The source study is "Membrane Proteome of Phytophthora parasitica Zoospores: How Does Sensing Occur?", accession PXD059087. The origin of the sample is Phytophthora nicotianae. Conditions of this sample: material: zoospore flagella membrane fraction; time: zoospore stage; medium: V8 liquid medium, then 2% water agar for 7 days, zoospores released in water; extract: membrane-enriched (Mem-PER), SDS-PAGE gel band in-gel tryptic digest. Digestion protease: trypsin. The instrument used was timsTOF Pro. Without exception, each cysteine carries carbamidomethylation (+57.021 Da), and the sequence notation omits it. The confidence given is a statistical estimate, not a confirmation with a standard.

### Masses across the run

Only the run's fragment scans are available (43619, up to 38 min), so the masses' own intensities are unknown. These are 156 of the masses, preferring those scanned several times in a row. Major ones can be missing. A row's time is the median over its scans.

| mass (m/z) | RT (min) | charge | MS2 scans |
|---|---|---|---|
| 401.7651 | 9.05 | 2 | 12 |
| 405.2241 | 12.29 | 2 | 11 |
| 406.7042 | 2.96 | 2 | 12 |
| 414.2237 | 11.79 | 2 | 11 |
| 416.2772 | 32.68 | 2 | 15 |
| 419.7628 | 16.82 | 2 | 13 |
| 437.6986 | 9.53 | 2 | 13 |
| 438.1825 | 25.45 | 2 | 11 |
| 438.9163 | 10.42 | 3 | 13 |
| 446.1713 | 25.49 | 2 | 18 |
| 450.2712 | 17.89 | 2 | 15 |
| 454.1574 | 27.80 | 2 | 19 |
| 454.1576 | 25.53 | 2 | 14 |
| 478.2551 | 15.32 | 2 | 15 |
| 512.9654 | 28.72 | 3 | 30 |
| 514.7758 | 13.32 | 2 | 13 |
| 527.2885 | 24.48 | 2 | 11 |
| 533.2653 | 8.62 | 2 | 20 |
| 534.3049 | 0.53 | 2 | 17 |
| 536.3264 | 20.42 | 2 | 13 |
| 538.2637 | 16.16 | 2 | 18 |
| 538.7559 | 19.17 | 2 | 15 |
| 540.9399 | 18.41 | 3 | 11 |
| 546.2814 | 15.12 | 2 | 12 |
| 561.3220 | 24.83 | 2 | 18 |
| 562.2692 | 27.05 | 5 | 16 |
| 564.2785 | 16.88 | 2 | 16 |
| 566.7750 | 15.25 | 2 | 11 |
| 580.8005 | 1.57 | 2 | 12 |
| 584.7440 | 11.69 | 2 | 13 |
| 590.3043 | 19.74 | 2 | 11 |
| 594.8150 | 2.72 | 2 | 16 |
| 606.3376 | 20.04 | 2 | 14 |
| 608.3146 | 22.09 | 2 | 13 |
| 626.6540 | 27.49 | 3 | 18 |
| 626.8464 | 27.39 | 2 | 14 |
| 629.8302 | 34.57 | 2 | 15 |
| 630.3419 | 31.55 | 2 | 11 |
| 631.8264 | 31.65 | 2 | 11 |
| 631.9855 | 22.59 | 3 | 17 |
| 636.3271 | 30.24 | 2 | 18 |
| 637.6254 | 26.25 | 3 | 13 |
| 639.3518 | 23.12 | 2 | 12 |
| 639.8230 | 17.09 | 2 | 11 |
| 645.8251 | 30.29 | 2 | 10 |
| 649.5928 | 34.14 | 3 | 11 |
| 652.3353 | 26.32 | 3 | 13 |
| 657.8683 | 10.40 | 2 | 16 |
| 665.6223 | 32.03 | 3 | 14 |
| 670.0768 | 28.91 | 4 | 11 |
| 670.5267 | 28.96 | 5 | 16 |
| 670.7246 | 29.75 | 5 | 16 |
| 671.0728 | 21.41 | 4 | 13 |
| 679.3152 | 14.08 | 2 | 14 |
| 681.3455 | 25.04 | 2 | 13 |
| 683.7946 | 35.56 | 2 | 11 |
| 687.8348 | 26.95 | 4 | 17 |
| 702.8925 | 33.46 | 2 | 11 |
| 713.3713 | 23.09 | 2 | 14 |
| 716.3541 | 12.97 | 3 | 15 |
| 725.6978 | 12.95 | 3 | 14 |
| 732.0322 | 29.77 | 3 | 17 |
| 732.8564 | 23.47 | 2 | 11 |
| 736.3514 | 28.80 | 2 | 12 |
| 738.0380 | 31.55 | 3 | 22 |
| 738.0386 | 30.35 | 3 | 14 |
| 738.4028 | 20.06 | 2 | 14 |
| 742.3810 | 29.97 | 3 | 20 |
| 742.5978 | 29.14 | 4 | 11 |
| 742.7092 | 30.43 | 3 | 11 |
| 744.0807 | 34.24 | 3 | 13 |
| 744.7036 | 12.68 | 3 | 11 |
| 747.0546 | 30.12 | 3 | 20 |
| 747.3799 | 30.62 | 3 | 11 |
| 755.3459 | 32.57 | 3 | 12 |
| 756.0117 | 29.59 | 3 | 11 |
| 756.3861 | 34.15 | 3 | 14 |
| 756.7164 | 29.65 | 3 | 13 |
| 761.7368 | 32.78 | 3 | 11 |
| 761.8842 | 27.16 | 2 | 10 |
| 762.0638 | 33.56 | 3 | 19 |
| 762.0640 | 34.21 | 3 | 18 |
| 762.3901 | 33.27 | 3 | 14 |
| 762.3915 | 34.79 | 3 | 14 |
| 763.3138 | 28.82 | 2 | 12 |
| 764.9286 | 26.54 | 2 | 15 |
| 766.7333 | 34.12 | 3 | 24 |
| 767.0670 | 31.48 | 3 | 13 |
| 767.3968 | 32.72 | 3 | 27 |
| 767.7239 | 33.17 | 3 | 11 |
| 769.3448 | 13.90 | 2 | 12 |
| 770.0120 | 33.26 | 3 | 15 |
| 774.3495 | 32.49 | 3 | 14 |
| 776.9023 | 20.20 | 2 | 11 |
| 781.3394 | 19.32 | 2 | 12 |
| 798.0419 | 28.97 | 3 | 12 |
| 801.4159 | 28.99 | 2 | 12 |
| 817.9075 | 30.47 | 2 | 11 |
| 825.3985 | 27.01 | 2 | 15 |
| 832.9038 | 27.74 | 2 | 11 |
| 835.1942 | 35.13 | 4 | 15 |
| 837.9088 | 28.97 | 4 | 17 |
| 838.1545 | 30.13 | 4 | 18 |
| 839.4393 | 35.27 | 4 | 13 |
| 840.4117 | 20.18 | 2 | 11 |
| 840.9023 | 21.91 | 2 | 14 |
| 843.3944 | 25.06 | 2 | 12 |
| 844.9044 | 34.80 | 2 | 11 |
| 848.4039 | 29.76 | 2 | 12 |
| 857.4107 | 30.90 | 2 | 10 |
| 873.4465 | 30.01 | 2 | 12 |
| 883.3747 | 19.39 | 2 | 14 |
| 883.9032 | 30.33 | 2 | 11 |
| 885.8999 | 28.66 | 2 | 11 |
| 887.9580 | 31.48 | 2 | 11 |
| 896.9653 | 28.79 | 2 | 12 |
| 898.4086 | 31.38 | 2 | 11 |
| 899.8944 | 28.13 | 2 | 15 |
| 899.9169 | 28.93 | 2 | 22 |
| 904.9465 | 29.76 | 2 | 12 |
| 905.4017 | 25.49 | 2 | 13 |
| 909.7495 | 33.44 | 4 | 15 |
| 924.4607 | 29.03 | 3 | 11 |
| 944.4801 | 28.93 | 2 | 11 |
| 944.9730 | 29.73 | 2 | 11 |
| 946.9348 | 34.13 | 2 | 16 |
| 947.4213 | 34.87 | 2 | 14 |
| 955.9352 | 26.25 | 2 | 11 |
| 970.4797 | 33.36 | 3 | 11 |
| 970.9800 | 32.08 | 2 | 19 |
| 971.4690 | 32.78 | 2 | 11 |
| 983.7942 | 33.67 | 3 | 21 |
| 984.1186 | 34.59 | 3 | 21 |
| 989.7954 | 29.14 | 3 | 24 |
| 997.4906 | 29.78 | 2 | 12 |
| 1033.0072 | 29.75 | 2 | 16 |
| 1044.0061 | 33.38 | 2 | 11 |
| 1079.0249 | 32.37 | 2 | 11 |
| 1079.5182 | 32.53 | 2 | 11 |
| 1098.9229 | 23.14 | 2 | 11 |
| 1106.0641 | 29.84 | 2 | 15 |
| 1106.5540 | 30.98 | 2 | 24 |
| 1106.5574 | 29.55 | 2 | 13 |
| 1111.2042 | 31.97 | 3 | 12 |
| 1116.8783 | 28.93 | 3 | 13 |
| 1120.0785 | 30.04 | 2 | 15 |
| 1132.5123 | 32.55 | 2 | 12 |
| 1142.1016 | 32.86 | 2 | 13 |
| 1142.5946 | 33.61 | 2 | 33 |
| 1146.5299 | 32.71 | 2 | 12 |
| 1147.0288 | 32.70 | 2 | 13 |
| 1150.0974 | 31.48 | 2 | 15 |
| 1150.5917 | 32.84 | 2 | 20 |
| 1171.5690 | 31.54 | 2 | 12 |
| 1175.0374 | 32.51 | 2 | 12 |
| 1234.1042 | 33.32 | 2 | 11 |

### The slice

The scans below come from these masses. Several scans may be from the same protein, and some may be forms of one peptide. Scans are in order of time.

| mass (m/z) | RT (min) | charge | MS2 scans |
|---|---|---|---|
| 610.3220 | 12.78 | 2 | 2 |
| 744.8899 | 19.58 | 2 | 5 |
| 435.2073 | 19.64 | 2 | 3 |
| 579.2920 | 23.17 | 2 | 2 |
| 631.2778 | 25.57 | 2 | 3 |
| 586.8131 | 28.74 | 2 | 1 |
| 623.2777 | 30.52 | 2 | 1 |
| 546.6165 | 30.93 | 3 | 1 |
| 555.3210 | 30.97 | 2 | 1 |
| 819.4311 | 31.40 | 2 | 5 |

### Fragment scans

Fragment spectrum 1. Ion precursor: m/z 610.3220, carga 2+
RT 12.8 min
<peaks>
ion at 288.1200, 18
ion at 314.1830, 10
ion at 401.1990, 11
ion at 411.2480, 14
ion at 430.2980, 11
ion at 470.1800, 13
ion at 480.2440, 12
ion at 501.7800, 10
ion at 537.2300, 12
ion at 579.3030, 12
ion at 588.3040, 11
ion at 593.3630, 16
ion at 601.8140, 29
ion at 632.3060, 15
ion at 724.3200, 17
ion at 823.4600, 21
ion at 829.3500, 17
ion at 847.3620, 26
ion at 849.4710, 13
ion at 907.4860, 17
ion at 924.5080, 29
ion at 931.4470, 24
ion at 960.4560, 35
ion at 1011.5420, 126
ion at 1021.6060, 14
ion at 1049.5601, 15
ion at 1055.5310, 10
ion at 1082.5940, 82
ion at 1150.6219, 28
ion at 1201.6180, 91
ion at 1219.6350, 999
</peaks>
Putative IDs: {"HASTTEYGLLK": "near certain, 99%"}
Peak assignments: 430.2980: y4+; 593.3630: y5+; 601.8140: prec-NH3++; 823.4600: y7+; 829.3500: b8-H2O+; 847.3620: b8+; 907.4860: y8-NH3+; 924.5080: y8+; 960.4560: b9+; 1011.5420: y9+; 1055.5310: b10-H2O+; 1082.5940: y10+; 1219.6350: prec+

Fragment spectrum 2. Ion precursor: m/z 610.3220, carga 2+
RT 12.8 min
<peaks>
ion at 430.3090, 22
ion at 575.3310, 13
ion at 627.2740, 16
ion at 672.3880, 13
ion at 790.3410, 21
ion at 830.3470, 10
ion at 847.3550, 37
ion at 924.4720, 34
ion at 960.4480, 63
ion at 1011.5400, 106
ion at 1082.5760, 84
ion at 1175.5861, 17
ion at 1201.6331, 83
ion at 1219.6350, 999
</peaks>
The same precursor as scan 1 and at about the same time. The peaks in common include that scan's b8+, b9+, y4+, y9+ and y10+.
Putative IDs: {"HASTTEYGLLK": "near certain, 99%"}
Peak assignments: 430.3090: y4+; 627.2740: b6+; 790.3410: b7+; 847.3550: b8+; 960.4480: b9+; 1011.5400: y9+; 1082.5760: y10+; 1219.6350: prec+

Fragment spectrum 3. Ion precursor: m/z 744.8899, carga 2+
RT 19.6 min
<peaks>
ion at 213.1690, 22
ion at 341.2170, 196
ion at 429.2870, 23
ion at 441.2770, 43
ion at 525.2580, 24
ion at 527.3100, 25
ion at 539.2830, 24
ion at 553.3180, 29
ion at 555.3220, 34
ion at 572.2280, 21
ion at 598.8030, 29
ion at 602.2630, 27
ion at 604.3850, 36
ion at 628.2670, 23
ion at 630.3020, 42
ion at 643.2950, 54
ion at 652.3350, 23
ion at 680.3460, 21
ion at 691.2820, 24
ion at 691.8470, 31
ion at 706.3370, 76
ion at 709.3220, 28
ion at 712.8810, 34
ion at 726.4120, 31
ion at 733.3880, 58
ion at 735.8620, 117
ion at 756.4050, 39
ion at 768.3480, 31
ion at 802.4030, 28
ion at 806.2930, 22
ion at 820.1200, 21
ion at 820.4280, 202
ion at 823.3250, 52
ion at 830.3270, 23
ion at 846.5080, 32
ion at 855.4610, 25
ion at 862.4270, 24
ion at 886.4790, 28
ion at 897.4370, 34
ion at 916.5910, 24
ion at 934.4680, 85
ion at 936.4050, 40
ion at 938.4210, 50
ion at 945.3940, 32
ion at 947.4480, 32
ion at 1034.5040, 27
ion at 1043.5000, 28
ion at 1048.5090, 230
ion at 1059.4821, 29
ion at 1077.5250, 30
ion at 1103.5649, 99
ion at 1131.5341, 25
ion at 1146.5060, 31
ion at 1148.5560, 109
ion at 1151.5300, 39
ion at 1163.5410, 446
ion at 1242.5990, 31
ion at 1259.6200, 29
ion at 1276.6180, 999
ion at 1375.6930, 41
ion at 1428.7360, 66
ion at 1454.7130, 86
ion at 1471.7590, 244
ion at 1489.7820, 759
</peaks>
Putative IDs: {"LVIDNNSGTYAPPK": "near certain, 99%"}
Peak assignments: 341.2170: y3+; 441.2770: b4+; 555.3220: b5+; 630.3020: y12-NH3++; 652.3350: b6-NH3+; 733.3880: y7+; 802.4030: y8-H2O+; 820.4280: y8+; 897.4370: b9-NH3+; 934.4680: y9+; 1048.5090: y10+; 1077.5250: b10+; 1131.5341: b11-NH3+; 1146.5060: y11-NH3+; 1148.5560: b11+; 1163.5410: y11+; 1276.6180: y12+; 1375.6930: y13+

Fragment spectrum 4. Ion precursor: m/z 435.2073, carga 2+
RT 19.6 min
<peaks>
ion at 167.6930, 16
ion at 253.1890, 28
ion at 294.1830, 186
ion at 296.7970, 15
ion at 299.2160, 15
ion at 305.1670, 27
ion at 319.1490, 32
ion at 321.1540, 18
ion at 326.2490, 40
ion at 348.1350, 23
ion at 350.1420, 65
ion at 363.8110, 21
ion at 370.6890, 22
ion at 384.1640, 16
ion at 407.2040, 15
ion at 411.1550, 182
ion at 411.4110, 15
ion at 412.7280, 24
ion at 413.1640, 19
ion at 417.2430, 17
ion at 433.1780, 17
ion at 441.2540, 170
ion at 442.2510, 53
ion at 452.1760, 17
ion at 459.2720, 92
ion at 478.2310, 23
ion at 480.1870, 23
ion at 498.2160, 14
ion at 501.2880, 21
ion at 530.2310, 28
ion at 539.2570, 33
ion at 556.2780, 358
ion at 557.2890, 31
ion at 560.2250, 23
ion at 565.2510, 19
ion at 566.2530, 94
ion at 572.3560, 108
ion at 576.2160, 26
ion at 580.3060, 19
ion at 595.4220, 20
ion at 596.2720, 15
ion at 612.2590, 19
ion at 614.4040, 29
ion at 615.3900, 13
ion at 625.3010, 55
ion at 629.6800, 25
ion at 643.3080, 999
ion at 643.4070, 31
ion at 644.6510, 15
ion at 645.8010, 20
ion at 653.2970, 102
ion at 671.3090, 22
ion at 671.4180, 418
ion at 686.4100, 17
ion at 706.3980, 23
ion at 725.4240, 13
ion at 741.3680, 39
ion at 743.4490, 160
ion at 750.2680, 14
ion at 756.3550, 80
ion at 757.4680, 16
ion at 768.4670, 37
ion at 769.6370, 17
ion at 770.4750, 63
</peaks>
Putative IDs: {"EPSDFFK": "near certain, 99%"}
Peak assignments: 294.1830: y2+; 370.6890: y6++; 411.1550: b4-H2O+; 441.2540: y3+; 539.2570: y4-NH3+; 556.2780: y4+; 625.3010: y5-H2O+; 643.3080: y5+

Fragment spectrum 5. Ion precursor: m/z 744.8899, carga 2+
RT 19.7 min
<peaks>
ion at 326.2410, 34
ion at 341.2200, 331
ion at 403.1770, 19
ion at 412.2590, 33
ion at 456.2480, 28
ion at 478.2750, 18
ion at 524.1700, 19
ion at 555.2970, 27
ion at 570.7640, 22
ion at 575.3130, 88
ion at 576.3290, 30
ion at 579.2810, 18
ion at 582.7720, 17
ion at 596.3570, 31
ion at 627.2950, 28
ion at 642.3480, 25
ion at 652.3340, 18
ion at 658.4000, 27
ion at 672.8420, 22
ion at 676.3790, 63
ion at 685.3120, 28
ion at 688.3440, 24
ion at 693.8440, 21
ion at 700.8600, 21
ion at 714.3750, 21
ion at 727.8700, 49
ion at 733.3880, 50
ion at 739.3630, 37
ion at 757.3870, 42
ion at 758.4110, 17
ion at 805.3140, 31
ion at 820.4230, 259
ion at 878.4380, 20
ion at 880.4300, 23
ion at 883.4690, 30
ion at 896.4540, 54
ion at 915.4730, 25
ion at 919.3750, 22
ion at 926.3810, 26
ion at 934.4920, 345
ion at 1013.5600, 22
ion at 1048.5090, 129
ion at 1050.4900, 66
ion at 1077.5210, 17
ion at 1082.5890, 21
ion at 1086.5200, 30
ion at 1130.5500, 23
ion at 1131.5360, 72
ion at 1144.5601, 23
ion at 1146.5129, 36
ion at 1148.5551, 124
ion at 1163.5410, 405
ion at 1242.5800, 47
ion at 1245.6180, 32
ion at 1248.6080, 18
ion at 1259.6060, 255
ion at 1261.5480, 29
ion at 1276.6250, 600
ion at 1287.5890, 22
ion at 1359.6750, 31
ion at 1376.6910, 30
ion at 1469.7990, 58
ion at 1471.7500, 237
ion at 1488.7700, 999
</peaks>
Same precursor as scan 3 and at about the same time. Shared peaks include scan 3's b10+, b11+, y3+, y7+, y8+, y10+, y11+ and y12+.
Putative IDs: {"LVIDNNSGTYAPPK": "near certain, 99%"}
Peak assignments: 326.2410: b3+; 341.2200: y3+; 412.2590: y4+; 575.3130: y5+; 652.3340: b6-NH3+; 676.3790: y6+; 688.3440: y13++; 733.3880: y7+; 739.3630: b7-NH3+; 820.4230: y8+; 896.4540: b9-H2O+; 1048.5090: y10+; 1077.5210: b10+; 1130.5500: b11-H2O+; 1131.5360: b11-NH3+; 1146.5129: y11-NH3+; 1148.5551: b11+; 1163.5410: y11+; 1245.6180: b12+; 1259.6060: y12-NH3+; 1276.6250: y12+; 1488.7700: prec+

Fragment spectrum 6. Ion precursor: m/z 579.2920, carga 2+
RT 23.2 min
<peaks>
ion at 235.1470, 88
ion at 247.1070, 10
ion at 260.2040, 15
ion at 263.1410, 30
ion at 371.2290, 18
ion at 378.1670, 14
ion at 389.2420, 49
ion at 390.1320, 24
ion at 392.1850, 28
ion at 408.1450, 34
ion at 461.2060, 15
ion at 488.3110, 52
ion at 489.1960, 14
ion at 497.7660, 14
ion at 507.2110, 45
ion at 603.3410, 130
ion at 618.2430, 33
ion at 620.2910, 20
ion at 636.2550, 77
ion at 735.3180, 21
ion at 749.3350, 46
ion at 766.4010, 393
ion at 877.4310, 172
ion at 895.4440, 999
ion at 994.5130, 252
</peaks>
Putative IDs: {"YVEYDVELK": "near certain, 99%"}
Peak assignments: 235.1470: a2+; 263.1410: b2+; 371.2290: y3-H2O+; 378.1670: internal YDV; 389.2420: y3+; 390.1320: internal EYD-H2O; 392.1850: b3+; 408.1450: internal EYD; 488.3110: y4+; 497.7660: y8++; 507.2110: internal VEYD; 603.3410: y5+; 766.4010: y6+; 877.4310: y7-H2O+; 895.4440: y7+; 994.5130: y8+

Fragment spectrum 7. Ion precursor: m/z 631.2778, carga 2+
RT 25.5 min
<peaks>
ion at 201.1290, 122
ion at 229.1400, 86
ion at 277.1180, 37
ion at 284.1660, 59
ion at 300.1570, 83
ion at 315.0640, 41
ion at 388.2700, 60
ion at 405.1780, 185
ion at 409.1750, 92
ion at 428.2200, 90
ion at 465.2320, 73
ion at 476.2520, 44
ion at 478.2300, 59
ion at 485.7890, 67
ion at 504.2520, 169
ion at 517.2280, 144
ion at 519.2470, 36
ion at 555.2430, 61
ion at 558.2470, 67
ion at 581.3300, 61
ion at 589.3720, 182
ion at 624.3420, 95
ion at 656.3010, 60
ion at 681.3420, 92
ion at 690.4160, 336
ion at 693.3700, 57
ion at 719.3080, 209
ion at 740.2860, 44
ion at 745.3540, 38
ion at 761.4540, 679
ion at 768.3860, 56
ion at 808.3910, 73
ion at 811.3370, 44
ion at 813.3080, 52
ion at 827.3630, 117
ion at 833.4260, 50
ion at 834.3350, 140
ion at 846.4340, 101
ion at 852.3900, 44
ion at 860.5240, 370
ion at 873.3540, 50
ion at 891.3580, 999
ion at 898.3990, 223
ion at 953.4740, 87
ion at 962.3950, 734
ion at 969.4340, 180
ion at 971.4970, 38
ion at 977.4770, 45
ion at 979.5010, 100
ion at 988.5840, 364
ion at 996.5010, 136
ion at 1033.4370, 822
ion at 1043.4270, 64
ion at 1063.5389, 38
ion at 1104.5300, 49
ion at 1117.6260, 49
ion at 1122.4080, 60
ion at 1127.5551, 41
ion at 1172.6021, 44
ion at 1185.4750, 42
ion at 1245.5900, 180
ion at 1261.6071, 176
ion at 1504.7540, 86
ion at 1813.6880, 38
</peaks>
Putative IDs: {"DIAAGDYFDM[Oxidation]K": "near certain, 99%"}
Peak assignments: 277.1180: y2-NH3+; 300.1570: b3+; 409.1750: y3+; 428.2200: b5+; 517.2280: y9++; 719.3080: y5+; 827.3630: y7-CH4SO+; 834.3350: y6+; 873.3540: y7-H2O+; 891.3580: y7+; 898.3990: y8-CH4SO+; 962.3950: y8+; 969.4340: y9-CH4SO+; 1033.4370: y9+

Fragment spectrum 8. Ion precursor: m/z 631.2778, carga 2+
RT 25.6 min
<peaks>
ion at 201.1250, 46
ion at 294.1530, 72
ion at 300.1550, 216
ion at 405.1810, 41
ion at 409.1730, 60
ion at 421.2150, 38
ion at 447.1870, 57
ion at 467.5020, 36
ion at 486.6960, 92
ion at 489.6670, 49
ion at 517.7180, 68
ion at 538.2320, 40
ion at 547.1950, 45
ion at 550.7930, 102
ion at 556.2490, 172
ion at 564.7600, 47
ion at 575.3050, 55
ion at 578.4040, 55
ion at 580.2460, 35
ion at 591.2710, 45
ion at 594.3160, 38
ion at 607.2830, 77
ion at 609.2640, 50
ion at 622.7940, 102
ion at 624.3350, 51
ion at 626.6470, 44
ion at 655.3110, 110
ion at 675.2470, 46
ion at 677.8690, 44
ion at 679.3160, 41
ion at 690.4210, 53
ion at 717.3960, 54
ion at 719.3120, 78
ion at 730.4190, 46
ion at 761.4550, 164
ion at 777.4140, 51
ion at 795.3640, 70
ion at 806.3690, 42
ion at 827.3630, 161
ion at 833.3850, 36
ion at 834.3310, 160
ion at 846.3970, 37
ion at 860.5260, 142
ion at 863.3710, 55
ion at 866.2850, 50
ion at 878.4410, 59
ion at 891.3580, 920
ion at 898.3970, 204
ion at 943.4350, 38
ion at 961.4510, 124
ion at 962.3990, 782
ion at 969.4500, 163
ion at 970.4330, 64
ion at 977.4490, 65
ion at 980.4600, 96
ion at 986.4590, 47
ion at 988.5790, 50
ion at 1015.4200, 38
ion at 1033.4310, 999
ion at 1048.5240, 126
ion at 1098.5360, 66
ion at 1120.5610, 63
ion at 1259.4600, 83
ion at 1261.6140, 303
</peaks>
Same precursor as scan 7 and at about the same time. The peaks in common include scan 7's b3+, y3+, y5+, y6+, y7+, y8+ and y9+.
Putative IDs: {"DIAAGDYFDM[Oxidation]K": "near certain, 99%"}
Peak assignments: 201.1250: a2+; 294.1530: y2+; 300.1550: b3+; 409.1730: y3+; 538.2320: y4-H2O+; 556.2490: y4+; 564.7600: y10-H2O++; 655.3110: y5-CH4SO+; 719.3120: y5+; 827.3630: y7-CH4SO+; 834.3310: y6+; 891.3580: y7+; 898.3970: y8-CH4SO+; 962.3990: y8+; 1015.4200: y9-H2O+; 1033.4310: y9+

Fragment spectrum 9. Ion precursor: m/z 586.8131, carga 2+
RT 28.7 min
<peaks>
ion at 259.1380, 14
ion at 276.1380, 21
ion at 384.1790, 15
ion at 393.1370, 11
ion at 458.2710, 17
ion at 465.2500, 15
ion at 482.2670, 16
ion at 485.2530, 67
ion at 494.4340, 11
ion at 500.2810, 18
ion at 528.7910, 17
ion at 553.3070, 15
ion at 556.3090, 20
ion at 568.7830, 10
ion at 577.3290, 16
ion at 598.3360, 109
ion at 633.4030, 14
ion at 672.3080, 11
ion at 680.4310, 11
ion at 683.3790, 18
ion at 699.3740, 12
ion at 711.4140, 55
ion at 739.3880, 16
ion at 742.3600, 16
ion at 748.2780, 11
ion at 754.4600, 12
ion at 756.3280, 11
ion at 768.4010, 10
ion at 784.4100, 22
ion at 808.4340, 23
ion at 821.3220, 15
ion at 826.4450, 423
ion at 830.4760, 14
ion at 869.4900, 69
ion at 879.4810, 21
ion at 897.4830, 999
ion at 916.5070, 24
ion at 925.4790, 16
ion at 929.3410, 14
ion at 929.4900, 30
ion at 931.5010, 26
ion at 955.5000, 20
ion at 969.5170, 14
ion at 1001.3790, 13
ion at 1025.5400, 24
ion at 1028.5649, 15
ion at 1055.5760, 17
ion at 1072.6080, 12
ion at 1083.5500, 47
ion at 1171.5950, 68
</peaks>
Putative IDs: {"ARQEILDAWA": "near certain, 99%"}
Peak assignments: 276.1380: y2+; 485.2530: b4+; 598.3360: b5+; 711.4140: b6+; 808.4340: b7-H2O+; 826.4450: b7+; 869.4900: a8+; 879.4810: b8-H2O+; 897.4830: b8+; 1083.5500: b9+

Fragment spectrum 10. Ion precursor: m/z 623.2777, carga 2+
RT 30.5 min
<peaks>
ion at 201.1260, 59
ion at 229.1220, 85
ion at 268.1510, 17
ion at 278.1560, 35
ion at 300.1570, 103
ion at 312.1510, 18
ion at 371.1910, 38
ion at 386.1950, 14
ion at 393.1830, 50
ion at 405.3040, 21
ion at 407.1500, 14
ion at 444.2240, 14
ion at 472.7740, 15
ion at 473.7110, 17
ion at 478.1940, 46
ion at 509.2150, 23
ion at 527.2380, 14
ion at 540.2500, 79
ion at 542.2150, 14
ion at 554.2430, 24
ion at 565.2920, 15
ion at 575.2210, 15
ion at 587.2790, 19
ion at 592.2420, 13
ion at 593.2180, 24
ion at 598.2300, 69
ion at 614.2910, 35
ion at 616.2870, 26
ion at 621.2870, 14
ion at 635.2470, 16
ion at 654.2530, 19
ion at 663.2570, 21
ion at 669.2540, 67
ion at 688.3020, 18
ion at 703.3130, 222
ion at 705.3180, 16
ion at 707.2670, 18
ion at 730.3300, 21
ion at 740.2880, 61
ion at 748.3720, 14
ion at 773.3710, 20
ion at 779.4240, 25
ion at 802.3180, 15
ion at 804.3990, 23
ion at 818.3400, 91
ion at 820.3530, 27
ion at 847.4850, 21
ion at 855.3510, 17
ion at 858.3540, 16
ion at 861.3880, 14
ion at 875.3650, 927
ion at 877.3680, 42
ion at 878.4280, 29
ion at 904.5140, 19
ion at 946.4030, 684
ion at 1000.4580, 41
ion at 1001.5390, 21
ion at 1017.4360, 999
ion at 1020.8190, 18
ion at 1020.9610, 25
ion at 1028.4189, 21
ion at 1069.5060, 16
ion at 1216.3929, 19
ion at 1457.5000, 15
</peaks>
Against scan 7, this peptide measures about 16.00 Da lighter. The peaks in common include that scan's b3+. Moved by the same mass: scan 7's y3+ to 393.1830, y5+ to 703.3130, y6+ to 818.3400, y7+ to 875.3650, y8+ to 946.4030.
Putative IDs: {"DIAAGDYFDMK": "near certain, 99%"}
Peak assignments: 201.1260: a2+; 229.1220: b2+; 278.1560: y2+; 300.1570: b3+; 371.1910: b4+; 393.1830: y3+; 473.7110: y8++; 509.2150: y9++; 540.2500: y4+; 688.3020: b7-H2O+; 703.3130: y5+; 818.3400: y6+; 858.3540: y7-NH3+; 875.3650: y7+; 946.4030: y8+; 1017.4360: y9+

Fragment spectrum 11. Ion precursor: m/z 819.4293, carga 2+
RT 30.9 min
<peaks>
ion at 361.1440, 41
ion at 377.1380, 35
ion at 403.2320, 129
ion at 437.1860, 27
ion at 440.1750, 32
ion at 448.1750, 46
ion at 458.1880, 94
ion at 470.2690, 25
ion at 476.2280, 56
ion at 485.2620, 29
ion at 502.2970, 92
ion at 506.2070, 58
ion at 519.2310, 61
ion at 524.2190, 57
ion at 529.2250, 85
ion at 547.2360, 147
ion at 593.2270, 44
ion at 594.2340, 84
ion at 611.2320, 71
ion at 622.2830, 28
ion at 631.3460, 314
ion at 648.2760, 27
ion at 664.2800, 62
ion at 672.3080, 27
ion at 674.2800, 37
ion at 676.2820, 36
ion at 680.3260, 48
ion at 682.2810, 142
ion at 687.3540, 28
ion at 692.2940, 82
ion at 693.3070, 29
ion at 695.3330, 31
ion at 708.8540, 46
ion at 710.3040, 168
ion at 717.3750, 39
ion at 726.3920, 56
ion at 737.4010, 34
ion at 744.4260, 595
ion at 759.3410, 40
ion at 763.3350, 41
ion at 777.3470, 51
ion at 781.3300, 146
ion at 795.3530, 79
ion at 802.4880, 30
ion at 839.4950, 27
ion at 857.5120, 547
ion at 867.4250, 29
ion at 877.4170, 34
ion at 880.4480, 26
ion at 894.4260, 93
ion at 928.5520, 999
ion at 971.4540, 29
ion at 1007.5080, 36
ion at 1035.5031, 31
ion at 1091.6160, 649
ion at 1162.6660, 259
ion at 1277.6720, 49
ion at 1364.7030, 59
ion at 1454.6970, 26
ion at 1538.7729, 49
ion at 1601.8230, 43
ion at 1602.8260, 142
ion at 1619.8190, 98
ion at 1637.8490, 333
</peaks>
Putative IDs: {"VSSSDAYALIEVAGQK": "near certain, 99%"}
Peak assignments: 403.2320: y4+; 458.1880: b5-H2O+; 502.2970: y5+; 529.2250: b6-H2O+; 547.2360: b6+; 631.3460: y6+; 692.2940: b7-H2O+; 710.3040: b7+; 717.3750: y14-H2O++; 744.4260: y7+; 763.3350: b8-H2O+; 781.3300: b8+; 839.4950: y8-H2O+; 857.5120: y8+; 894.4260: b9+; 928.5520: y9+; 1007.5080: b10+; 1091.6160: y10+; 1162.6660: y11+; 1277.6720: y12+; 1364.7030: y13+; 1538.7729: y15+; 1637.8490: prec+

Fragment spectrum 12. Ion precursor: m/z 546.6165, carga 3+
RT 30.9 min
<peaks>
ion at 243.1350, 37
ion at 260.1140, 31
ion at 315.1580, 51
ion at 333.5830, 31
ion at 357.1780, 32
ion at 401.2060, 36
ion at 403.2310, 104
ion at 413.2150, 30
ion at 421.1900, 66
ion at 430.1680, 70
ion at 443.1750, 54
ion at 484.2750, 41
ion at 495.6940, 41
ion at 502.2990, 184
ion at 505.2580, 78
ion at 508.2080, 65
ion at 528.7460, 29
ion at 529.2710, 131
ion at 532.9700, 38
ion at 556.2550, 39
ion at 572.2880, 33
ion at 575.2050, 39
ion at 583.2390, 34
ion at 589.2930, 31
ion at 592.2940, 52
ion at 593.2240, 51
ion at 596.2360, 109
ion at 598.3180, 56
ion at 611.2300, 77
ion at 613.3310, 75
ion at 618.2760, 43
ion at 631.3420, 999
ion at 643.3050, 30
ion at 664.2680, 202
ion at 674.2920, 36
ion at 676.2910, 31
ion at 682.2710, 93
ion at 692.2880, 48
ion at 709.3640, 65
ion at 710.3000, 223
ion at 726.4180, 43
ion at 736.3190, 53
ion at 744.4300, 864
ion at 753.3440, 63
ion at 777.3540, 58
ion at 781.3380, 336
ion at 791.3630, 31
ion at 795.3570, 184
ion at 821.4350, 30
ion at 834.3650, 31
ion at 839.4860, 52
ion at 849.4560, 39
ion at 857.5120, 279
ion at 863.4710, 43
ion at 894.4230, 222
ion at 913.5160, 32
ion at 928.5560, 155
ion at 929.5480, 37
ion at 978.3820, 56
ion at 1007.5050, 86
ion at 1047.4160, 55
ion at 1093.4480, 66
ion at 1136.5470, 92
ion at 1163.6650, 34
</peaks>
Same neutral mass as scan 11, in a different charge state and at about the same time. Recurring here: scan 11's b9+, b10+, y4+, y5+, y6+, y7+, y8+ and y9+.
Putative IDs: {"VSSSDAYALIEVAGQK": "very likely, 90%"}
Peak assignments: 243.1350: internal IE; 357.1780: internal EVAG; 403.2310: y4+; 502.2990: y5+; 613.3310: y6-H2O+; 631.3420: y6+; 692.2880: b7-H2O+; 710.3000: b7+; 726.4180: y7-H2O+; 744.4300: y7+; 753.3440: a8+; 781.3380: b8+; 857.5120: y8+; 894.4230: b9+; 928.5560: y9+; 1007.5050: b10+; 1136.5470: b11+

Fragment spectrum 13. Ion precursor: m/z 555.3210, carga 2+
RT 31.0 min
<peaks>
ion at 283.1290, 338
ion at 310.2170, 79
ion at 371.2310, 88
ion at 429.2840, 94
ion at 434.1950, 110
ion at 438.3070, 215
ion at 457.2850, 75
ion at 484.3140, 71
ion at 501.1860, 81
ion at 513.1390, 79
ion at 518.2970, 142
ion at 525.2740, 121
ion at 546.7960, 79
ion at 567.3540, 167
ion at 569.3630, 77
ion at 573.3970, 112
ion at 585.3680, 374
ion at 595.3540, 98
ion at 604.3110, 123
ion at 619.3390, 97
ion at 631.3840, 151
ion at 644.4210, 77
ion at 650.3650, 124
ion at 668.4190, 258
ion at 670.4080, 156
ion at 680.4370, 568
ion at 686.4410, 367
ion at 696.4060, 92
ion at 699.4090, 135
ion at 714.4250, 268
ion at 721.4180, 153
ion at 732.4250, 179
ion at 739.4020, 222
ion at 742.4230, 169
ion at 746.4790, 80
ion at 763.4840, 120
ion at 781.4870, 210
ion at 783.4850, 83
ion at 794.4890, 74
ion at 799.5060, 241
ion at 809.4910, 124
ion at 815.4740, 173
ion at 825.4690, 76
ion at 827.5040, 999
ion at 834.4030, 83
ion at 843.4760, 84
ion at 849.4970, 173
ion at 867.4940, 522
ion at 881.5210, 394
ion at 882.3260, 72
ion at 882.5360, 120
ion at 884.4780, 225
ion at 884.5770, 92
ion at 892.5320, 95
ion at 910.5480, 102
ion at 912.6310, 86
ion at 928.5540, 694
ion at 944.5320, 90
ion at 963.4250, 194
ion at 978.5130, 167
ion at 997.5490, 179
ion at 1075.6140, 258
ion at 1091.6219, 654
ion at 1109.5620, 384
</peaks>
Putative IDs: {"LEKPVLFTY": "near certain, 99%"}
Peak assignments: 283.1290: y2+; 371.2310: b3+; 438.3070: internal KPVL; 457.2850: internal PVLF; 525.2740: y4-H2O+; 546.7960: prec-NH3++; 567.3540: b5+; 680.4370: b6+; 739.4020: y6+; 799.5060: a7+; 809.4910: b7-H2O+; 827.5040: b7+; 849.4970: y7-H2O+; 867.4940: y7+; 910.5480: b8-H2O+; 928.5540: b8+

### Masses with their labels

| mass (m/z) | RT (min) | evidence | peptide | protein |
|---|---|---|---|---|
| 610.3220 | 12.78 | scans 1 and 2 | HASTTEYGLLK | C2 domain-containing protein (W2KVV7) |
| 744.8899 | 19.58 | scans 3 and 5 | LVIDNNSGTYAPPK | C2 domain-containing protein (W2KVV7) |
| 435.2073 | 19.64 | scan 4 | EPSDFFK | C2 domain-containing protein (W2KVV7) |
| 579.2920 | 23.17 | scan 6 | YVEYDVELK | Phospholipase (W2GLC5) |
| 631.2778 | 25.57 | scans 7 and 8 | DIAAGDYFDM[Oxidation]K | C2 domain-containing protein (W2KVV7) |
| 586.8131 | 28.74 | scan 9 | ARQEILDAWA | C2 domain-containing protein (W2KVV7) |
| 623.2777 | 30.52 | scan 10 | DIAAGDYFDMK | C2 domain-containing protein (W2KVV7) |
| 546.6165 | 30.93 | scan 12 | VSSSDAYALIEVAGQK | C2 domain-containing protein (W2KVV7) |
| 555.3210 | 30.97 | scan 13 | LEKPVLFTY | C2 domain-containing protein (W2KVV7) |
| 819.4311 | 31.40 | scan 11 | VSSSDAYALIEVAGQK | C2 domain-containing protein (W2KVV7) |

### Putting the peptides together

- Scans 1, 2, 3, 4, 5, 7, 8, 9, 10, 11, 12 and 13: 7 peptides of C2 domain-containing protein (L917_12426, W2KVV7). These scans cover residues 67-77, 84-99, 278-295, 303-311, 363-376 and 408-417 of its 417 residues.